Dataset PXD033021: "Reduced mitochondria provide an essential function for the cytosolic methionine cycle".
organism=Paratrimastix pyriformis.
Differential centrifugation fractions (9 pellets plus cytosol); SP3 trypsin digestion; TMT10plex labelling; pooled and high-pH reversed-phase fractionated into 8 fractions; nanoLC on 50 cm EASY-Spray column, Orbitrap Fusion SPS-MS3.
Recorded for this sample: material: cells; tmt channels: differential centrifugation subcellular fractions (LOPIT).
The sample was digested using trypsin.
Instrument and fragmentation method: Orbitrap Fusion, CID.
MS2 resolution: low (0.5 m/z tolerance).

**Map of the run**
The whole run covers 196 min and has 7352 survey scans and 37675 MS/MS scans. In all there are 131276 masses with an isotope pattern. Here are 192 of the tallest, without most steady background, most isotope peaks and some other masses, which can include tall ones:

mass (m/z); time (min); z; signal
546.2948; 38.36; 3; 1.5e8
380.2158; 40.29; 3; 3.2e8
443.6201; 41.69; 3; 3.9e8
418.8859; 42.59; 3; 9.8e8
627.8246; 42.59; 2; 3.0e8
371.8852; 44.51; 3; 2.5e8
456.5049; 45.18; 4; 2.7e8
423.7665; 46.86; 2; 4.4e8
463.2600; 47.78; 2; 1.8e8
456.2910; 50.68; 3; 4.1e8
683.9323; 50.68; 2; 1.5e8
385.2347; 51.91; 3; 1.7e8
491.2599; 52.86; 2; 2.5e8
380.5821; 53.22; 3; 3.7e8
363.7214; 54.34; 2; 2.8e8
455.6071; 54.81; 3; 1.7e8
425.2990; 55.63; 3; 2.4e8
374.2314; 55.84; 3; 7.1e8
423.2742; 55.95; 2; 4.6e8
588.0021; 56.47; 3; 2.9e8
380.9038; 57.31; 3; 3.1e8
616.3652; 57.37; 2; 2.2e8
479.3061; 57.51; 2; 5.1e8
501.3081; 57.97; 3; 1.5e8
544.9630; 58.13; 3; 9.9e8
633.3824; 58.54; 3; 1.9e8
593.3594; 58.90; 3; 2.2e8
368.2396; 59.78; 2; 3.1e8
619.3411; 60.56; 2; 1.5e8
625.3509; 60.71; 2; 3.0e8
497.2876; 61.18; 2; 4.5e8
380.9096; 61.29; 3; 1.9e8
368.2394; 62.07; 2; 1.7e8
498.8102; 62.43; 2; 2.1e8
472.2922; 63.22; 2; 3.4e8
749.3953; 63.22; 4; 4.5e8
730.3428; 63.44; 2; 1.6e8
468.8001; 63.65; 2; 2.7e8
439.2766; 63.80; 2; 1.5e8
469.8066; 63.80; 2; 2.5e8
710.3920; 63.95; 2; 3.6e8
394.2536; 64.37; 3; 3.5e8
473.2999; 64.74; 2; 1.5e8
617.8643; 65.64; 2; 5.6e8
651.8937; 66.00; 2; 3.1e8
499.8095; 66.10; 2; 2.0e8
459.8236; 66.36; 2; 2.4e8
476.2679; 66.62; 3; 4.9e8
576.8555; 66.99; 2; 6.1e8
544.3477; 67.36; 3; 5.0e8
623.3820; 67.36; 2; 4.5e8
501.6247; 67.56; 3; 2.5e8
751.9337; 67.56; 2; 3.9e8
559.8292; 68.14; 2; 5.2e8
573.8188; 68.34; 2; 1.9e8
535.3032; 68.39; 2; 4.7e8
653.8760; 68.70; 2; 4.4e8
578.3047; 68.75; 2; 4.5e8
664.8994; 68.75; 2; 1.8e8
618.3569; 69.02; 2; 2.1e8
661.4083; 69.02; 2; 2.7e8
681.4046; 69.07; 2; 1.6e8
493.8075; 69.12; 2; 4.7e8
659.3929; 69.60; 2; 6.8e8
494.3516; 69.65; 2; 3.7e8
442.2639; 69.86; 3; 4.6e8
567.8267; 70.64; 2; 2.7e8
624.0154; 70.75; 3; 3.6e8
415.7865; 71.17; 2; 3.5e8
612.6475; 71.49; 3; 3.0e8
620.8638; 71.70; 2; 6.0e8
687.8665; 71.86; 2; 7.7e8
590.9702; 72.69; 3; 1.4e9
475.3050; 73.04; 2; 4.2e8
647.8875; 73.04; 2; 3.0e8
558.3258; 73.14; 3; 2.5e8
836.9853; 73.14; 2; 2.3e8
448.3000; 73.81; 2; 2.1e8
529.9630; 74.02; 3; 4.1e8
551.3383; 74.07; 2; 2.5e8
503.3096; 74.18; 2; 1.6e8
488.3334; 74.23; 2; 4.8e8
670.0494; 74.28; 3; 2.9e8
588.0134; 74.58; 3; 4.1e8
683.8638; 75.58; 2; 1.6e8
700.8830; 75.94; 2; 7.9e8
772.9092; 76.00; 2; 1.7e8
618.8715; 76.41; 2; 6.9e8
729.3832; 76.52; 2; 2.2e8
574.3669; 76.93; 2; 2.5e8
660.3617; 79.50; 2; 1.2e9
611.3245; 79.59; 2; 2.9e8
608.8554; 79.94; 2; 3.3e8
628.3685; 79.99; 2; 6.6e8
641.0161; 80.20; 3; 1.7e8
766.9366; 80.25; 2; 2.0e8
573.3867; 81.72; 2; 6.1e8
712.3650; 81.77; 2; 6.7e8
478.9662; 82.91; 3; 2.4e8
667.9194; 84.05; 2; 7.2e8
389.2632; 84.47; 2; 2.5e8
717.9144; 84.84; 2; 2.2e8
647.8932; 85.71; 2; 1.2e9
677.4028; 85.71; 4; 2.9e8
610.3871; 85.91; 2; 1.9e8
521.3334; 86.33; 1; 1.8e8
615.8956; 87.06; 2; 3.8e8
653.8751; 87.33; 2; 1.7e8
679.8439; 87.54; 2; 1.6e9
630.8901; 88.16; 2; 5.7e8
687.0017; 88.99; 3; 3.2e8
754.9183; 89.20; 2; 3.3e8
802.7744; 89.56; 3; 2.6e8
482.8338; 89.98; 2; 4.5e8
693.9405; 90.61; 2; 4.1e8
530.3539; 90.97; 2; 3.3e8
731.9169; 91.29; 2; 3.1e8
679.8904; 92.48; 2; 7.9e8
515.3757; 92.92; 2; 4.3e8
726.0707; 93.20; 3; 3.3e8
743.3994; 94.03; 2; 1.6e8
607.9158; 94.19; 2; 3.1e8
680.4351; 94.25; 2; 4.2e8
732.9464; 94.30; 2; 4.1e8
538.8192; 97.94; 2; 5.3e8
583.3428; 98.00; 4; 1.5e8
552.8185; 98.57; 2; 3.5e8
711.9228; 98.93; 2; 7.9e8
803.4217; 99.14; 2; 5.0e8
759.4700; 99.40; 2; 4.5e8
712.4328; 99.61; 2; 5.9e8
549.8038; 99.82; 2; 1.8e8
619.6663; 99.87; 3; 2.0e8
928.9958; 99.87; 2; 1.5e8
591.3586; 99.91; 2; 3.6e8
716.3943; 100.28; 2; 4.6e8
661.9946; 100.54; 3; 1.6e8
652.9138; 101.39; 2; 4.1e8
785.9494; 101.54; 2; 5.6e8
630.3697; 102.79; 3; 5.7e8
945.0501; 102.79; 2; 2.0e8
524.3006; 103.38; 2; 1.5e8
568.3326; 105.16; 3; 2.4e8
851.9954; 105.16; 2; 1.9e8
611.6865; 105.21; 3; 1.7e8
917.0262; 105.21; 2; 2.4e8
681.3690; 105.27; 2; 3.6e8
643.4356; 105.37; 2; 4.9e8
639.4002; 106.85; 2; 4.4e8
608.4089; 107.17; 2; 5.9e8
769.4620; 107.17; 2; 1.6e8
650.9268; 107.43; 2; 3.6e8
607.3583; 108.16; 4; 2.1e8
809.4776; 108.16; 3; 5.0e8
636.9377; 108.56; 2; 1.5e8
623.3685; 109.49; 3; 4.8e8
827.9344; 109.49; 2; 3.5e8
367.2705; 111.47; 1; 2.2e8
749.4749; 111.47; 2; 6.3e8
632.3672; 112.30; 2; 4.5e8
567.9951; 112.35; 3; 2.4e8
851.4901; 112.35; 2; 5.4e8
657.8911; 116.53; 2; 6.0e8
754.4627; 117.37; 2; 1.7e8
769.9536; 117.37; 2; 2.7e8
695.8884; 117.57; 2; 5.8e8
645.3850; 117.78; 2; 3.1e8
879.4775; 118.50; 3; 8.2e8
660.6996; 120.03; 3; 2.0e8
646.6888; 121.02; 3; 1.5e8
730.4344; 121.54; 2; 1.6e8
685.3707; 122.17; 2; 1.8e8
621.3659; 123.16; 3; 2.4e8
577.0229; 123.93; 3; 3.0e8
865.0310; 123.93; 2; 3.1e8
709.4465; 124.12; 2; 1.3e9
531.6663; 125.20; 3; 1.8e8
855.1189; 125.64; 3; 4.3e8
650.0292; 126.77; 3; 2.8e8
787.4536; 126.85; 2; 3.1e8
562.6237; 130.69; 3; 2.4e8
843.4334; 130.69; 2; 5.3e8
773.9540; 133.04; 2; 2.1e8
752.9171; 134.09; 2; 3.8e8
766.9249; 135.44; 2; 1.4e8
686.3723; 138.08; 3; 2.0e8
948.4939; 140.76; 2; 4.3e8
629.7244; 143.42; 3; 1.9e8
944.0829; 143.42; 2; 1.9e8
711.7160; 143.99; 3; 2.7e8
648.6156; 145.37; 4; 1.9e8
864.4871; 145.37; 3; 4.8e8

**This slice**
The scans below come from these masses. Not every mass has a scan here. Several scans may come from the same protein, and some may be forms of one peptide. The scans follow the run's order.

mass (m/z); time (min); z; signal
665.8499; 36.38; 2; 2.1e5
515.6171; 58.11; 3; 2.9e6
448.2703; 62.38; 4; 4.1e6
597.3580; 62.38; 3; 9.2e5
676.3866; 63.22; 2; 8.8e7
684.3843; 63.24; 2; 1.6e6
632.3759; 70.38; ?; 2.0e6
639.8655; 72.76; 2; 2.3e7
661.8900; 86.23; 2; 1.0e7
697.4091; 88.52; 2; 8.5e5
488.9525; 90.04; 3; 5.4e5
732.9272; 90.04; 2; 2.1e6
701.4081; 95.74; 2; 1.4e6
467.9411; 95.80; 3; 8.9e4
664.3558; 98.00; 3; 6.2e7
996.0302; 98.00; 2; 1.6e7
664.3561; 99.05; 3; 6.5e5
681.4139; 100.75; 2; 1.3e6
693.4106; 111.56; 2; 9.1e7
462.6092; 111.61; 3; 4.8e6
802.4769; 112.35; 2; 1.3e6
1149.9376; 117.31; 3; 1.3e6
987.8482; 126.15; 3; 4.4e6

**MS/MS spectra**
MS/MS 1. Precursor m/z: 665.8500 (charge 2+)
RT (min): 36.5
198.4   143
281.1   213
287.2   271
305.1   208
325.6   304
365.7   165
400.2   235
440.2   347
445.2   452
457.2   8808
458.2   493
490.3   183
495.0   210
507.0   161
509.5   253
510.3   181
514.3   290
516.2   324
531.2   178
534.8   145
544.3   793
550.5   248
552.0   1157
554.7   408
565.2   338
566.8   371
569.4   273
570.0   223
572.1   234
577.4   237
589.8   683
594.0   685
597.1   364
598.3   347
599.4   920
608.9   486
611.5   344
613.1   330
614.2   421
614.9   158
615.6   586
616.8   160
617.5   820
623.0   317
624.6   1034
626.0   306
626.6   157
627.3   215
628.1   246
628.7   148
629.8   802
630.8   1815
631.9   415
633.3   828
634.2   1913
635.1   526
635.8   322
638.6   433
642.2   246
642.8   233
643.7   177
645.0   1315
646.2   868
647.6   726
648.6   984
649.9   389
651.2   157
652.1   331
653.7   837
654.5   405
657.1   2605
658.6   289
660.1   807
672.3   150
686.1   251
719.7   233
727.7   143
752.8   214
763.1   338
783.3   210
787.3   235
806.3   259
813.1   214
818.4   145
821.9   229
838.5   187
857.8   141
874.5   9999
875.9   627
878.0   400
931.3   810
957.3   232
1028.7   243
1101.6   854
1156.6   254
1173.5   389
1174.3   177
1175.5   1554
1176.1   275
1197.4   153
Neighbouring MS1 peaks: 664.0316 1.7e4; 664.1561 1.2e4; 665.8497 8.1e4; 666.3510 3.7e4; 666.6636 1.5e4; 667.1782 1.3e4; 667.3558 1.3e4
ID: (tmt)-GSAVTNDGPQR
Estimated confidence: confident, 99%
From: Phthiocerol synthesis polyketide synthase type I PpsE (PAPYR_3712, A0ABQ8ULC0)
Fragment assignments: 400.2 y(3), 457.2 y(4), 572.1 y(5), 686.1 y(6), 787.3 y(7), 957.3 y(9), 287.2 b(1), 445.2 b(3), 544.3 b(4), 874.5 b(7), 931.3 b(8), 1156.6 b(10), 440.2 y(4)-NH3, 627.3 b(5)-H2O, 516.2 a(4), 657.1 precursor-H2O^2, 458.2 y(4) isotope

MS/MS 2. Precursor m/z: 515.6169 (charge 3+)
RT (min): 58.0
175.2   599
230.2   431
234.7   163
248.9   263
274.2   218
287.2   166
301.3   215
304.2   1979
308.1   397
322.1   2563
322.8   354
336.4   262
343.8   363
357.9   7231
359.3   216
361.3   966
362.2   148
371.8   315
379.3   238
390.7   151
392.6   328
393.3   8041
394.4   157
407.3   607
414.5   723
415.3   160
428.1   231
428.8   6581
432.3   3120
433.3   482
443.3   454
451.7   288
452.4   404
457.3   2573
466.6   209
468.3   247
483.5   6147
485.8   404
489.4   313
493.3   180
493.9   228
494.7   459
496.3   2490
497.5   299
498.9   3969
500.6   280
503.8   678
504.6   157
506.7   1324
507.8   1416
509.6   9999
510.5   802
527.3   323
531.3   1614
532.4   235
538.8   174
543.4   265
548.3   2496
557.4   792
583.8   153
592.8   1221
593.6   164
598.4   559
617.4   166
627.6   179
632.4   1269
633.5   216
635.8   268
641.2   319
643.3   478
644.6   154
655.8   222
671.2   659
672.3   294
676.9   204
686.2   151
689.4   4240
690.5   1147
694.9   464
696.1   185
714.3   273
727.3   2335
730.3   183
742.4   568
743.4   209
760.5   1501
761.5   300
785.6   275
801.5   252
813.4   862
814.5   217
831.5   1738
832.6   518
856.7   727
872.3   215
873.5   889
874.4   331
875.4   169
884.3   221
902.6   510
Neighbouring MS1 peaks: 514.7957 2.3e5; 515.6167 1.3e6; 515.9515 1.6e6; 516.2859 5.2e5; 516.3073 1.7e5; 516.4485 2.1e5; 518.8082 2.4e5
ID: (tmt)-EHFAAAGTVASVR
Estimated confidence: confident, 99%
From: RNA-binding protein 34 (PAPYR_7736, A0ABQ8UFL6)
Fragment assignments: 175.2 y(1), 274.2 y(2), 361.3 y(3), 432.3 y(4), 531.3 y(5), 632.4 y(6), 689.4 y(7), 760.5 y(8), 831.5 y(9), 902.6 y(10), 359.3 b(1), 496.3 b(2), 643.3 b(3), 322.1 b(3)^2, 357.9 b(4)^2, 393.3 b(5)^2, 428.8 b(6)^2, 457.3 b(7)^2, 507.8 b(8)^2, 592.8 b(10)^2, 498.9 b(8)-H2O^2, 548.3 b(9)-H2O^2, 468.3 a(2), 509.6 precursor-H2O^3, 362.2 y(3) isotope, 433.3 y(4) isotope, 497.5 b(2) isotope, 532.4 y(5) isotope, 633.5 y(6) isotope, 690.5 y(7) isotope, 761.5 y(8) isotope, 832.6 y(9) isotope

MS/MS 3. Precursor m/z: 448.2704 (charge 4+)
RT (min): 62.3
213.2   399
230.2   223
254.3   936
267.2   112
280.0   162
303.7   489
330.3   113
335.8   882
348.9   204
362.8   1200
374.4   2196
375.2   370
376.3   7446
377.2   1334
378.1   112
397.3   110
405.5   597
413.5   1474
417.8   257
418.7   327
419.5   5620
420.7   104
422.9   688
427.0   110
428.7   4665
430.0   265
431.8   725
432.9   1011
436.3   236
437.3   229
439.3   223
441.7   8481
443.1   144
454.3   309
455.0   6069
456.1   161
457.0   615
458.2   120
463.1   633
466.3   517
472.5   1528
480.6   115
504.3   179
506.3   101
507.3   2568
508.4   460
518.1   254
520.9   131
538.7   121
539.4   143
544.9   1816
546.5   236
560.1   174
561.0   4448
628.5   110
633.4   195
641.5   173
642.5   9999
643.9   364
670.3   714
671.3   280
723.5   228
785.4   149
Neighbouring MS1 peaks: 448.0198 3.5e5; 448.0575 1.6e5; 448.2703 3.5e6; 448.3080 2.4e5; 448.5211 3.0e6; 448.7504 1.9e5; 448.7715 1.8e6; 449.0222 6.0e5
ID: (tmt)-K(tmt)HLAPDYMK(tmt)
Estimated confidence: confident, 99%
From: protein disulfide-isomerase (PAPYR_5846, A0ABQ8UI21)
Fragment assignments: 376.3 y(1), 507.3 y(2), 254.3 y(2)^2, 670.3 y(3), 335.8 y(3)^2, 441.7 y(5)^2, 362.8 b(2)^2, 419.5 b(3)^2, 455.0 b(4)^2, 561.0 b(6)^2, 374.4 b(6)^3, 642.5 b(7)^2, 428.7 b(7)^3, 472.5 b(8)^3, 432.9 y(5)-H2O^2, 377.2 y(1) isotope, 508.4 y(2) isotope, 671.3 y(3) isotope

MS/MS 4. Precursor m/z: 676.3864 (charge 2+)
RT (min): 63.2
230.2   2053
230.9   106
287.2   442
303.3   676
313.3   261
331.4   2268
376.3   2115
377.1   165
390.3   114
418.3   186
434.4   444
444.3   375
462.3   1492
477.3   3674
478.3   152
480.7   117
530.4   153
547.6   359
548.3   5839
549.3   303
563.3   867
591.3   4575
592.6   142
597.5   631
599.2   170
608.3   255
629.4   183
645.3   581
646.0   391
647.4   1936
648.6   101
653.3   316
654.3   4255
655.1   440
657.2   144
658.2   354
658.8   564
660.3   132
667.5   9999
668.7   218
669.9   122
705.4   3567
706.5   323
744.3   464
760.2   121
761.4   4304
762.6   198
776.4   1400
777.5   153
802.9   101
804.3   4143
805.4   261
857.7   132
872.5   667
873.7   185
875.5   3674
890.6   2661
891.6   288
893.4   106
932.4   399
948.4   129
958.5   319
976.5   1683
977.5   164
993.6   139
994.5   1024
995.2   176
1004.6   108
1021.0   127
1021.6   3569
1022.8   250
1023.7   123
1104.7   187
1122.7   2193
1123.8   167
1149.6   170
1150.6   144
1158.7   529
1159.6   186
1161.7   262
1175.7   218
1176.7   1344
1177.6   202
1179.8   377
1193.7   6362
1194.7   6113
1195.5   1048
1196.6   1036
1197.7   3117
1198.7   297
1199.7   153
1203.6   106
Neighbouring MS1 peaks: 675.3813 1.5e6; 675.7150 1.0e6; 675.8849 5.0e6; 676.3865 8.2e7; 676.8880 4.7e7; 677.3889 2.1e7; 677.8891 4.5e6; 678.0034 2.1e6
ID: (tmt)-TMENVATK(tmt)
Estimated confidence: confident, 99%
From: protein disulfide-isomerase (PAPYR_5846, A0ABQ8UI21)
Fragment assignments: 376.3 y(1), 477.3 y(2), 548.3 y(3), 647.4 y(4), 761.4 y(5), 890.6 y(6), 1021.6 y(7), 331.4 b(1), 462.3 b(2), 591.3 b(3), 705.4 b(4), 804.3 b(5), 875.5 b(6), 976.5 b(7), 872.5 y(6)-H2O, 444.3 b(2)-H2O, 958.5 b(7)-H2O, 303.3 a(1), 434.4 a(2), 563.3 a(3), 776.4 a(5), 667.5 precursor-H2O^2, 377.1 y(1) isotope, 478.3 y(2) isotope, 549.3 y(3) isotope, 706.5 b(4) isotope, 762.6 y(5) isotope, 805.4 b(5) isotope, 873.7 y(6)-H2O isotope, 891.6 y(6) isotope, 977.5 b(7) isotope

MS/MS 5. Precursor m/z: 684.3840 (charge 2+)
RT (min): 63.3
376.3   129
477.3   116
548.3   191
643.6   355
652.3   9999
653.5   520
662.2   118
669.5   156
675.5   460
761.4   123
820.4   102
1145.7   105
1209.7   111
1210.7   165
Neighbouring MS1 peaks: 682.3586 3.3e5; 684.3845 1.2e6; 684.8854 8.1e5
Compared with scan 4, this peptide measures about 16.00 Da heavier. Shared peaks include that scan's y(1), y(2) and y(3). Shifted by that mass: that scan's b(5) to 820.4.
ID: (tmt)-TM(ox)ENVATK(tmt)
Estimated confidence: probable, 90%
From: protein disulfide-isomerase (PAPYR_5846, A0ABQ8UI21)
Fragment assignments: 376.3 y(1), 477.3 y(2), 548.3 y(3), 820.4 b(5), 675.5 precursor-H2O^2

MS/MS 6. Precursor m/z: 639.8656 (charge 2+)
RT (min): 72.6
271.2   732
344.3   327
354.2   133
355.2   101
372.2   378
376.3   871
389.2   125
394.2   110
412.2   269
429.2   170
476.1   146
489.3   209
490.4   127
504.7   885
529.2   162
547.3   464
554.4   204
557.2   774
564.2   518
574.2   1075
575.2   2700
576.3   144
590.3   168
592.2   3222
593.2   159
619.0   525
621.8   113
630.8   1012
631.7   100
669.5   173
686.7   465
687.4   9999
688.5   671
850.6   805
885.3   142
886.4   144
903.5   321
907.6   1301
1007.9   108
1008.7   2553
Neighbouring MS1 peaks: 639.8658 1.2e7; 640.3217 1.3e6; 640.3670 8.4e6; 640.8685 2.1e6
ID: NGVTGYPTLK(tmt)
Estimated confidence: confident, 99%
From: protein disulfide-isomerase (PAPYR_5846, A0ABQ8UI21)
Fragment assignments: 376.3 y(1), 489.3 y(2), 687.4 y(4), 850.6 y(5), 907.6 y(6), 1008.7 y(7), 504.7 y(7)^2, 554.4 y(8)^2, 271.2 b(3), 372.2 b(4), 429.2 b(5), 592.2 b(6), 903.5 b(9), 412.2 b(5)-NH3, 574.2 b(6)-H2O, 575.2 b(6)-NH3, 344.3 a(4), 564.2 a(6), 630.8 precursor-H2O^2, 576.3 b(6)-NH3 isotope, 593.2 b(6) isotope, 688.5 y(4) isotope

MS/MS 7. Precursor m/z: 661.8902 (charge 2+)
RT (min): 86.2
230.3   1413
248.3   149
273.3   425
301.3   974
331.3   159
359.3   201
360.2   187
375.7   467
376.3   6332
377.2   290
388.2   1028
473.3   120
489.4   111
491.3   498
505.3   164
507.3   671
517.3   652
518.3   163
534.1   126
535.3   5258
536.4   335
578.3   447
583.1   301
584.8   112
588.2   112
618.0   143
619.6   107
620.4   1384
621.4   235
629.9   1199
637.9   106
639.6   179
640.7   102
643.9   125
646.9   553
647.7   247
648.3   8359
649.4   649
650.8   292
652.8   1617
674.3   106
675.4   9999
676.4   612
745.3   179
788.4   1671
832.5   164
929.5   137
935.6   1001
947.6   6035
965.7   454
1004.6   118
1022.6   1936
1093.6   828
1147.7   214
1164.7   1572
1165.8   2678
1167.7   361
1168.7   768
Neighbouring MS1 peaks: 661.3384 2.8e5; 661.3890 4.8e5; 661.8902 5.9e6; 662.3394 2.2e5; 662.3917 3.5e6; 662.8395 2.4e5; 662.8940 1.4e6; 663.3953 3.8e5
ID: (tmt)-ASFIPSDK(tmt)
Estimated confidence: confident, 99%
From: protein disulfide-isomerase (PAPYR_5846, A0ABQ8UI21)
Fragment assignments: 376.3 y(1), 491.3 y(2), 578.3 y(3), 675.4 y(4), 788.4 y(5), 935.6 y(6), 1022.6 y(7), 301.3 b(1), 388.2 b(2), 535.3 b(3), 648.3 b(4), 832.5 b(6), 947.6 b(7), 359.3 y(1)-NH3, 517.3 b(3)-H2O, 273.3 a(1), 507.3 a(3), 620.4 a(4), 652.8 precursor-H2O^2, 377.2 y(1) isotope, 518.3 b(3)-H2O isotope, 536.4 b(3) isotope, 649.4 b(4) isotope, 676.4 y(4) isotope

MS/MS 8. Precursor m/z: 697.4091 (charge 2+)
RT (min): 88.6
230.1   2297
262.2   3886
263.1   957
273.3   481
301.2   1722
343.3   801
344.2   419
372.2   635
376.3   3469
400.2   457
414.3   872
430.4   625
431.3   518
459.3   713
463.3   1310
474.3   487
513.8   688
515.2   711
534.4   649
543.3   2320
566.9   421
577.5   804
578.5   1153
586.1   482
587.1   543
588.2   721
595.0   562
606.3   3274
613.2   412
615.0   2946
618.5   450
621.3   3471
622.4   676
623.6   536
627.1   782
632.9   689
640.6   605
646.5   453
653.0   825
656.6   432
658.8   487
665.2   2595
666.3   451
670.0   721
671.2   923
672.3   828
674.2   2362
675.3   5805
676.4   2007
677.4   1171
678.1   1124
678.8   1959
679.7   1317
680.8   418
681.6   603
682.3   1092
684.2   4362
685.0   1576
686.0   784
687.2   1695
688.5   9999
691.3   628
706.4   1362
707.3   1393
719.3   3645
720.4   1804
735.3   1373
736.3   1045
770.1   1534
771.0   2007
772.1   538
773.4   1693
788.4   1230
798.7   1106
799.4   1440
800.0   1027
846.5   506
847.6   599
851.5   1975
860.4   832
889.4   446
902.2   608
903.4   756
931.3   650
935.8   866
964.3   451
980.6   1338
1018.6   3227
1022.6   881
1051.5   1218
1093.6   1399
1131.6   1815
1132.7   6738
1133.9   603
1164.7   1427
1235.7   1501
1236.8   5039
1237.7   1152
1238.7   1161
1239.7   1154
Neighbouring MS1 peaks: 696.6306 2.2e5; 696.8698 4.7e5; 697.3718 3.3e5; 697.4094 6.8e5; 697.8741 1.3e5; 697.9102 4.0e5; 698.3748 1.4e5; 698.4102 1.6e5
Relative to scan 7, the neutral mass is about 71.04 Da heavier. Recurring here: that scan's b(1), y(1), y(3), y(4), y(5), y(6) and y(7). Shifted by that mass: scan 7's b(2) to 459.3 (b(3) here), b(3) to 606.3 (b(4) here), b(4) to 719.3 (b(5) here), b(6) to 903.4 (b(7) here), b(7) to 1018.6 (b(8) here).
ID: (tmt)-AASFIPSDK(tmt)
Estimated confidence: confident, 99%
From: protein disulfide-isomerase (PAPYR_5846, A0ABQ8UI21)
Fragment assignments: 376.3 y(1), 578.5 y(3), 675.3 y(4), 788.4 y(5), 935.8 y(6), 1022.6 y(7), 1093.6 y(8), 301.2 b(1), 372.2 b(2), 459.3 b(3), 606.3 b(4), 719.3 b(5), 903.4 b(7), 1018.6 b(8), 474.3 y(2)-NH3, 588.2 b(4)-H2O, 273.3 a(1), 688.5 precursor-H2O^2, 676.4 y(4) isotope, 720.4 b(5) isotope

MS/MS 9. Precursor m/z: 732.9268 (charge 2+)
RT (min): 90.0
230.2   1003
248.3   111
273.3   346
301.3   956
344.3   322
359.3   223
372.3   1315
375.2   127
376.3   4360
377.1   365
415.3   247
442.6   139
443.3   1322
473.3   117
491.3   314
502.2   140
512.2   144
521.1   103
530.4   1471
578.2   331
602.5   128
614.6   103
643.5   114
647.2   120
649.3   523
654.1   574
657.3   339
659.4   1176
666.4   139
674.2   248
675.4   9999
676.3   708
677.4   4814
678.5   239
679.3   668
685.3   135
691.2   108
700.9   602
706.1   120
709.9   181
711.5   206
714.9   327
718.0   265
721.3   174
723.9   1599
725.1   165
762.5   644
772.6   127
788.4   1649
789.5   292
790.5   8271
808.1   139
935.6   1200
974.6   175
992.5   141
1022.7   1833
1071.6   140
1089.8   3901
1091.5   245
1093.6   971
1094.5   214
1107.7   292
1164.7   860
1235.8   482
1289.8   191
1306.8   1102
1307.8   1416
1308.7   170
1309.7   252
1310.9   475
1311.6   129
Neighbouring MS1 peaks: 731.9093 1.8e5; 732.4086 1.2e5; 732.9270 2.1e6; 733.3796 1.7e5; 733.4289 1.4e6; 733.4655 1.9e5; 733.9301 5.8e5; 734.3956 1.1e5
Against scan 8, this peptide measures about 71.04 Da heavier. Recurring here: that scan's b(2), y(1), y(3), y(4), y(5), y(6), y(7) and y(8). Moved by the same mass: that scan's b(3) to 530.4 (b(4) here), b(4) to 677.4 (b(5) here), b(5) to 790.5 (b(6) here), b(8) to 1089.8 (b(9) here).
ID: (tmt)-AAASFIPSDK(tmt)
Estimated confidence: confident, 99%
From: protein disulfide-isomerase (PAPYR_5846, A0ABQ8UI21)
Fragment assignments: 376.3 y(1), 491.3 y(2), 578.2 y(3), 675.4 y(4), 788.4 y(5), 935.6 y(6), 1022.7 y(7), 1093.6 y(8), 1164.7 y(9), 301.3 b(1), 372.3 b(2), 443.3 b(3), 530.4 b(4), 677.4 b(5), 790.5 b(6), 1089.8 b(9), 359.3 y(1)-NH3, 657.3 y(4)-H2O, 659.4 b(5)-H2O, 273.3 a(1), 344.3 a(2), 415.3 a(3), 649.3 a(5), 762.5 a(6), 723.9 precursor-H2O^2, 377.1 y(1) isotope, 676.3 y(4) isotope, 678.5 b(5) isotope, 789.5 y(5) isotope, 1094.5 y(8) isotope

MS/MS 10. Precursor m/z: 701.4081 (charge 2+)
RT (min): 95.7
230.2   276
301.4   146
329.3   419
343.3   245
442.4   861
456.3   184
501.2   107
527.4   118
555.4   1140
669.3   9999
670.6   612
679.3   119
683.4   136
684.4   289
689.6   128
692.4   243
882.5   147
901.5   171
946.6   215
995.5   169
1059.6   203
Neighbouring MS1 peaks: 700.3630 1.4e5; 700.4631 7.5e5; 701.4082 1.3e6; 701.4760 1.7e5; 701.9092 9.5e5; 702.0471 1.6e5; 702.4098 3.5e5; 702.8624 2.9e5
ID: (tmt)-LLGGALM(ox)PTAGR
Estimated confidence: probable, 90%
From: protein disulfide-isomerase (PAPYR_5846, A0ABQ8UI21)
Fragment assignments: 501.2 y(5), 946.6 y(10), 1059.6 y(11), 343.3 b(1), 456.3 b(2), 901.5 b(7), 692.4 precursor-H2O^2

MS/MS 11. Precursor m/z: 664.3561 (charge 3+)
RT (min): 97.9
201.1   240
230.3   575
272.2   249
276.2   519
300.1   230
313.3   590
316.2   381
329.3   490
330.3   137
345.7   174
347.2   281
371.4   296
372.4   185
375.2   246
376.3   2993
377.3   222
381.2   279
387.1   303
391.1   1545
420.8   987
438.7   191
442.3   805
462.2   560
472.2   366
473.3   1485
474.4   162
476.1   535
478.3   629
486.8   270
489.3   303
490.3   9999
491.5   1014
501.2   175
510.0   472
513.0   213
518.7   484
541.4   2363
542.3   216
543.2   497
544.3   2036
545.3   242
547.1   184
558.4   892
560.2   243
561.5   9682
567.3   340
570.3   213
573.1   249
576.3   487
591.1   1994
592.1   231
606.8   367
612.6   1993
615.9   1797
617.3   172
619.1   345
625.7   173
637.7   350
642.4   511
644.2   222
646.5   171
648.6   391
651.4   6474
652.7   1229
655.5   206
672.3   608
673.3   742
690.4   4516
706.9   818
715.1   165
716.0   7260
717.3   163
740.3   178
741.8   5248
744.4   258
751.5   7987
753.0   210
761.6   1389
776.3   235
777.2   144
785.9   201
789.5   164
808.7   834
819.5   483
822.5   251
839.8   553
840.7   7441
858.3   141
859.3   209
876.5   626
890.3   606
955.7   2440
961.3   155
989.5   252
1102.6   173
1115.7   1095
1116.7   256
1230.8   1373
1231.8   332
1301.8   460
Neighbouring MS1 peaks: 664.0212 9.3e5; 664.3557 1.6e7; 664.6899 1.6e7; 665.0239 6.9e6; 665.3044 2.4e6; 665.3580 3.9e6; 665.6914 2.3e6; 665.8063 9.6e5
ID: (tmt)-VIVAEVDC(cam)DAEANK(tmt)
Estimated confidence: confident, 99%
From: protein disulfide-isomerase (PAPYR_5846, A0ABQ8UI21)
Fragment assignments: 376.3 y(1), 490.3 y(2), 561.5 y(3), 761.6 y(5), 876.5 y(6), 576.3 y(8)^2, 329.3 b(1), 442.3 b(2), 541.4 b(3), 612.6 b(4), 741.8 b(5), 840.7 b(6), 420.8 b(6)^2, 955.7 b(7), 1115.7 b(8), 558.4 b(8)^2, 1230.8 b(9), 615.9 b(9)^2, 1301.8 b(10), 651.4 b(10)^2, 716.0 b(11)^2, 751.5 b(12)^2, 808.7 b(13)^2, 706.9 b(11)-H2O^2, 690.4 y(10)^2 or y(4), 377.3 y(1) isotope, 491.5 y(2) isotope, 542.3 b(3) isotope, 1116.7 b(8) isotope, 1231.8 b(9) isotope

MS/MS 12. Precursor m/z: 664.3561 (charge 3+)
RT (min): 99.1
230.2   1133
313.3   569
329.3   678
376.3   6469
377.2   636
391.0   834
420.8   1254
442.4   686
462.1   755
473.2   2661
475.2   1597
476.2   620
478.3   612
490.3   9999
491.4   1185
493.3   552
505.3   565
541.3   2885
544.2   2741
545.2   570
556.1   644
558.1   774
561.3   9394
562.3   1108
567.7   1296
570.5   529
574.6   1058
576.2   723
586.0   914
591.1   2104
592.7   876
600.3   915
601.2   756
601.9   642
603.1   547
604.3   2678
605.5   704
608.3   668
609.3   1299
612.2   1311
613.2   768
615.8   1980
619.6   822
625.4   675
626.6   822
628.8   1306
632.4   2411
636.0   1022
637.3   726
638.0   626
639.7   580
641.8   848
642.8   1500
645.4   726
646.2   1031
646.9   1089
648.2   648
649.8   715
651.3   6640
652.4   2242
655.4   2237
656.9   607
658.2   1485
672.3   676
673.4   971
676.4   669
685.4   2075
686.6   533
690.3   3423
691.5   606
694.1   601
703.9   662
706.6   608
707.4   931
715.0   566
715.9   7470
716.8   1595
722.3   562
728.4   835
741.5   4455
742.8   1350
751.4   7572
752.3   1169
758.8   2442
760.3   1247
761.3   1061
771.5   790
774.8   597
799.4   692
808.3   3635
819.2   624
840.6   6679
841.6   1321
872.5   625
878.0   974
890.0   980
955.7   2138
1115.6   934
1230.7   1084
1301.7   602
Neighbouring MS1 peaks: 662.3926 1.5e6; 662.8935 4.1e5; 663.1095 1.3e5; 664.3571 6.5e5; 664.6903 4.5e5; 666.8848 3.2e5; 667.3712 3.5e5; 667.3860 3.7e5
The same precursor as scan 11. The peaks in common include that scan's b(10)^2, b(11)^2, b(12)^2, b(13)^2, y(1), y(2), y(3) and y(8)^2.
ID: (tmt)-VIVAEVDC(cam)DAEANK(tmt)
Estimated confidence: confident, 99%
From: protein disulfide-isomerase (PAPYR_5846, A0ABQ8UI21)
Fragment assignments: 376.3 y(1), 490.3 y(2), 561.3 y(3), 576.2 y(8)^2, 329.3 b(1), 442.4 b(2), 541.3 b(3), 612.2 b(4), 741.5 b(5), 840.6 b(6), 955.7 b(7), 478.3 b(7)^2, 1115.6 b(8), 1230.7 b(9), 615.8 b(9)^2, 1301.7 b(10), 651.3 b(10)^2, 715.9 b(11)^2, 751.4 b(12)^2, 808.3 b(13)^2, 544.2 y(3)-NH3, 673.4 y(4)-NH3, 690.3 y(4) or y(10)^2, 377.2 y(1) isotope, 491.4 y(2) isotope, 545.2 y(3)-NH3 isotope, 562.3 y(3) isotope, 841.6 b(6) isotope

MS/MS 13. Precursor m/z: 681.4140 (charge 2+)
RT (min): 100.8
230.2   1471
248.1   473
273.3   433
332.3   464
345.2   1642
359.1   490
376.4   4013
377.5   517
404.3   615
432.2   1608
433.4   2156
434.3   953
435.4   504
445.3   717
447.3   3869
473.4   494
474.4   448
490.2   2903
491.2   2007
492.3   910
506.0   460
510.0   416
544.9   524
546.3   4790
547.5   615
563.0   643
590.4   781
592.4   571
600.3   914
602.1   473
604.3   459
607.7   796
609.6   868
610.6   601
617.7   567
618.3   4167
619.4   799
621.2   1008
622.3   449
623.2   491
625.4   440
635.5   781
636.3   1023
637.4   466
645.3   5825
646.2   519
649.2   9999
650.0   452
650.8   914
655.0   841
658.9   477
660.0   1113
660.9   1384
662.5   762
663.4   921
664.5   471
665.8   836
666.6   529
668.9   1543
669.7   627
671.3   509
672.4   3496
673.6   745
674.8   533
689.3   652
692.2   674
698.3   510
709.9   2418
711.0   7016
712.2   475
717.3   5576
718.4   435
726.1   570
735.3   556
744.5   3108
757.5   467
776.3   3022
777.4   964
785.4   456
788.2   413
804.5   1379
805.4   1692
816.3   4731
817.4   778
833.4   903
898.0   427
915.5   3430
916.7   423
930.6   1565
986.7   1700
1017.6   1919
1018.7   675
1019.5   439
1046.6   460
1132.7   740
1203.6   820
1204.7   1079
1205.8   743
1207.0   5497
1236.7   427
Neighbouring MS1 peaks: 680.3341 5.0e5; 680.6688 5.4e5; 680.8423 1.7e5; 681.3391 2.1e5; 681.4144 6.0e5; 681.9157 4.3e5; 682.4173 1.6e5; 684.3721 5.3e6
ID: (tmt)-DSWVVVAK(tmt)
Estimated confidence: confident, 99%
From: Phthiocerol synthesis polyketide synthase type I PpsE (PAPYR_3712, A0ABQ8ULC0)
Fragment assignments: 376.4 y(1), 447.3 y(2), 546.3 y(3), 645.3 y(4), 744.5 y(5), 930.6 y(6), 1017.6 y(7), 345.2 b(1), 432.2 b(2), 618.3 b(3), 717.3 b(4), 816.3 b(5), 915.5 b(6), 600.3 b(3)-H2O, 404.3 a(2), 672.4 precursor-H2O^2, 377.5 y(1) isotope, 547.5 y(3) isotope, 619.4 b(3) isotope, 646.2 y(4) isotope, 718.4 b(4) isotope, 817.4 b(5) isotope, 916.7 b(6) isotope, 1018.7 y(7) isotope

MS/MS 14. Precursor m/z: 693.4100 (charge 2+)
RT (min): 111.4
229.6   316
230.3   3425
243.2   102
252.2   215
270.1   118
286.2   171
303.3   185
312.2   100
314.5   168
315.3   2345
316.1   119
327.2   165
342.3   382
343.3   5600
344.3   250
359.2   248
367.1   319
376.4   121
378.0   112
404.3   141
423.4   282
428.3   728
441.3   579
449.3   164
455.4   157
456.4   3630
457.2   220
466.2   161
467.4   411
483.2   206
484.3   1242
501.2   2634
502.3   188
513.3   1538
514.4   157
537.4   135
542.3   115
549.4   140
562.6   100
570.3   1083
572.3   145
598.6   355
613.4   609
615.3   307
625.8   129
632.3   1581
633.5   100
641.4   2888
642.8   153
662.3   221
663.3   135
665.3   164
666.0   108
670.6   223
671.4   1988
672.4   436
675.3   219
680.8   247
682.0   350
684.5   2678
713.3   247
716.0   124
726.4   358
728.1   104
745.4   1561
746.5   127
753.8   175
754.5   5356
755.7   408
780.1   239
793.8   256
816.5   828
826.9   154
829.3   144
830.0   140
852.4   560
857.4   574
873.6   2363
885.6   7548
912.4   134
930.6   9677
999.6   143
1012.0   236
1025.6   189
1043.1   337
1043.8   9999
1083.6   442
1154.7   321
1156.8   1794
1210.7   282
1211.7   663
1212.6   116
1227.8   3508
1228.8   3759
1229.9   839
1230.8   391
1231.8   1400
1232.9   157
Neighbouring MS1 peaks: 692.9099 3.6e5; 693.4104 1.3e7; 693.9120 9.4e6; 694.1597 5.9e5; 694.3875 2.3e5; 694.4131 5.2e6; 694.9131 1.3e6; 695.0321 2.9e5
Against scan 10, the neutral mass is about 16.00 Da lighter. Recurring here: that scan's b(1), b(2) and y(5). Moved by the same mass: scan 10's b(7) to 885.6, y(10) to 930.6, y(11) to 1043.8.
ID: (tmt)-LLGGALMPTAGR
Estimated confidence: confident, 99%
From: protein disulfide-isomerase (PAPYR_5846, A0ABQ8UI21)
Fragment assignments: 501.2 y(5), 632.3 y(6), 745.4 y(7), 816.5 y(8), 873.6 y(9), 930.6 y(10), 1043.8 y(11), 343.3 b(1), 456.4 b(2), 513.3 b(3), 570.3 b(4), 641.4 b(5), 754.5 b(6), 885.6 b(7), 1083.6 b(9), 1154.7 b(10), 1211.7 b(11), 483.2 y(5)-H2O, 484.3 y(5)-NH3, 615.3 y(6)-NH3, 315.3 a(1), 428.3 a(2), 613.4 a(5), 684.5 precursor-H2O^2, 457.2 b(2) isotope, 502.3 y(5) isotope, 514.4 b(3) isotope, 746.5 y(7) isotope, 1212.6 b(11) isotope

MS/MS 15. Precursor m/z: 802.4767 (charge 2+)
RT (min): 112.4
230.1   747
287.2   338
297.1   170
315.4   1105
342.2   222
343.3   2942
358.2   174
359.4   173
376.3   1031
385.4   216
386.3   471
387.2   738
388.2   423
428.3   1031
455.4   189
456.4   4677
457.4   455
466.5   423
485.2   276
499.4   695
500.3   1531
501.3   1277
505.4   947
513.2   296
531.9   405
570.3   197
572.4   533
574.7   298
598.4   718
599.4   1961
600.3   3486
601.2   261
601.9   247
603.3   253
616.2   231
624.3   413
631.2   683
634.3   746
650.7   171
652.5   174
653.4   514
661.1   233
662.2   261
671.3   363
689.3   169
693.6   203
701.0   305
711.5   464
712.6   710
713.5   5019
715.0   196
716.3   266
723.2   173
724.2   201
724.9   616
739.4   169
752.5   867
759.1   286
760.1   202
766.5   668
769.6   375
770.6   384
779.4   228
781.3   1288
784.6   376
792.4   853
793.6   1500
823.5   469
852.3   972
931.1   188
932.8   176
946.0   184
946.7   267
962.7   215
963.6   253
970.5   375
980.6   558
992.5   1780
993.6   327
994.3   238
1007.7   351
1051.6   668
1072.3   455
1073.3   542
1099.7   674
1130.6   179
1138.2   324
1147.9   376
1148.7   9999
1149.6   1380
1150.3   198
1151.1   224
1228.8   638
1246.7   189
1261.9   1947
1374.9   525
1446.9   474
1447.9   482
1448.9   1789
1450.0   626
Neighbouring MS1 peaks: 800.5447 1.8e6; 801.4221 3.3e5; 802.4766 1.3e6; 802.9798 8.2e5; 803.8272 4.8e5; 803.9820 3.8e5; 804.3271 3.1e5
ID: (tmt)-LLPAQAFEEK(tmt)
Estimated confidence: confident, 99%
From: Phthiocerol synthesis polyketide synthase type I PpsE (PAPYR_3712, A0ABQ8ULC0)
Fragment assignments: 376.3 y(1), 505.4 y(2), 634.3 y(3), 852.3 y(5), 980.6 y(6), 1051.6 y(7), 1148.7 y(8), 1261.9 y(9), 343.3 b(1), 456.4 b(2), 752.5 b(5), 823.5 b(6), 1099.7 b(8), 1228.8 b(9), 963.6 y(6)-NH3, 1130.6 y(8)-H2O, 315.4 a(1), 428.3 a(2), 793.6 precursor-H2O^2, 457.4 b(2) isotope, 1149.6 y(8) isotope

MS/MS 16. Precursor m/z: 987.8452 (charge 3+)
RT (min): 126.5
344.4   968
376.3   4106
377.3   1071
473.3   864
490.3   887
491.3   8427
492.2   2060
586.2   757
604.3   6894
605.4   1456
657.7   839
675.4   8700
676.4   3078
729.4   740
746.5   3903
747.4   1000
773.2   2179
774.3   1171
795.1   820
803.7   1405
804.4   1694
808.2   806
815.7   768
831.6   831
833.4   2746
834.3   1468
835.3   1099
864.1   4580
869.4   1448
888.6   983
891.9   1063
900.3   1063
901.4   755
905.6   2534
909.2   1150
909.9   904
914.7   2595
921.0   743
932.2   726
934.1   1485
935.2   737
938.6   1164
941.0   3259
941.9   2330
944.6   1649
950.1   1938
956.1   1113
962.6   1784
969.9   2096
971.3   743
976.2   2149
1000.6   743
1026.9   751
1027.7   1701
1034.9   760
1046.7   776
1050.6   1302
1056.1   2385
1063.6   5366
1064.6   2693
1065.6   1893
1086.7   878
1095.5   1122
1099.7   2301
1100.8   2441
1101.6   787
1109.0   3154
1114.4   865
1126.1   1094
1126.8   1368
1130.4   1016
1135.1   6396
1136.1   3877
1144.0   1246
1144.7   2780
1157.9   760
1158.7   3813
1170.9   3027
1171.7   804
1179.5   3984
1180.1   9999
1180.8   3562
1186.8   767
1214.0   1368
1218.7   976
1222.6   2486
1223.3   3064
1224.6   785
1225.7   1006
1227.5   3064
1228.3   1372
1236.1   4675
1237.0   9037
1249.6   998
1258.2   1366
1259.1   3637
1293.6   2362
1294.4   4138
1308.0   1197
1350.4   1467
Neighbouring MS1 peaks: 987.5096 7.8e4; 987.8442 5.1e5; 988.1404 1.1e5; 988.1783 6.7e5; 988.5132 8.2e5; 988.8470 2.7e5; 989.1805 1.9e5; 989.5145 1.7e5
ID: unassigned

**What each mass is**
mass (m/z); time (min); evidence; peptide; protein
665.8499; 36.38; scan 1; (tmt)-GSAVTNDGPQR; Phthiocerol synthesis polyketide synthase type I PpsE (A0ABQ8ULC0)
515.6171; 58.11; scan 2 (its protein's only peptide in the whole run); (tmt)-EHFAAAGTVASVR; RNA-binding protein 34 (A0ABQ8UFL6) (rests on one peptide)
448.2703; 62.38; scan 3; (tmt)-K(tmt)HLAPDYMK(tmt); protein disulfide-isomerase (A0ABQ8UI21)
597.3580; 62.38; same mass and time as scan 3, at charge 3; (tmt)-K(tmt)HLAPDYMK(tmt); protein disulfide-isomerase (A0ABQ8UI21)
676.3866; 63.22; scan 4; (tmt)-TMENVATK(tmt); protein disulfide-isomerase (A0ABQ8UI21)
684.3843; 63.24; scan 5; (tmt)-TM(ox)ENVATK(tmt); protein disulfide-isomerase (A0ABQ8UI21)
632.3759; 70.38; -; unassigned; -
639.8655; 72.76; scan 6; NGVTGYPTLK(tmt); protein disulfide-isomerase (A0ABQ8UI21)
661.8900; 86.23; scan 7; (tmt)-ASFIPSDK(tmt); protein disulfide-isomerase (A0ABQ8UI21)
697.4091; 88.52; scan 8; (tmt)-AASFIPSDK(tmt); protein disulfide-isomerase (A0ABQ8UI21)
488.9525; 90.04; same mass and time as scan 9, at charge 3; (tmt)-AAASFIPSDK(tmt); protein disulfide-isomerase (A0ABQ8UI21)
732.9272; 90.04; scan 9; (tmt)-AAASFIPSDK(tmt); protein disulfide-isomerase (A0ABQ8UI21)
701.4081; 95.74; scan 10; (tmt)-LLGGALM(ox)PTAGR; protein disulfide-isomerase (A0ABQ8UI21)
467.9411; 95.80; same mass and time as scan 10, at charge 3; (tmt)-LLGGALM(ox)PTAGR; protein disulfide-isomerase (A0ABQ8UI21)
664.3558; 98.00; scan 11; (tmt)-VIVAEVDC(cam)DAEANK(tmt); protein disulfide-isomerase (A0ABQ8UI21)
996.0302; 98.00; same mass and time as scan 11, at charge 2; (tmt)-VIVAEVDC(cam)DAEANK(tmt); protein disulfide-isomerase (A0ABQ8UI21)
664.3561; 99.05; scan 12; (tmt)-VIVAEVDC(cam)DAEANK(tmt); protein disulfide-isomerase (A0ABQ8UI21)
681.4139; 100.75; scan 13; (tmt)-DSWVVVAK(tmt); Phthiocerol synthesis polyketide synthase type I PpsE (A0ABQ8ULC0)
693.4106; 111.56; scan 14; (tmt)-LLGGALMPTAGR; protein disulfide-isomerase (A0ABQ8UI21)
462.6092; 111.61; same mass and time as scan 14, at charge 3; (tmt)-LLGGALMPTAGR; protein disulfide-isomerase (A0ABQ8UI21)
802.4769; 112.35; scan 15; (tmt)-LLPAQAFEEK(tmt); Phthiocerol synthesis polyketide synthase type I PpsE (A0ABQ8ULC0)
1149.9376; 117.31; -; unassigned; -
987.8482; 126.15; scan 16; unassigned; -

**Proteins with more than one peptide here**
- Scans 1, 13 and 15: 3 peptides of Phthiocerol synthesis polyketide synthase type I PpsE (PAPYR_3712, A0ABQ8ULC0). These scans cover residues 773-783, 1545-1552 and 1557-1566 of its 2519 residues.
- Scans 3, 4, 5, 6, 7, 8, 9, 10, 11, 12 and 14: 8 peptides of protein disulfide-isomerase (PAPYR_5846, A0ABQ8UI21). These scans cover residues 53-61, 72-85, 91-100, 182-191, 252-263 and 311-318 of its 357 residues.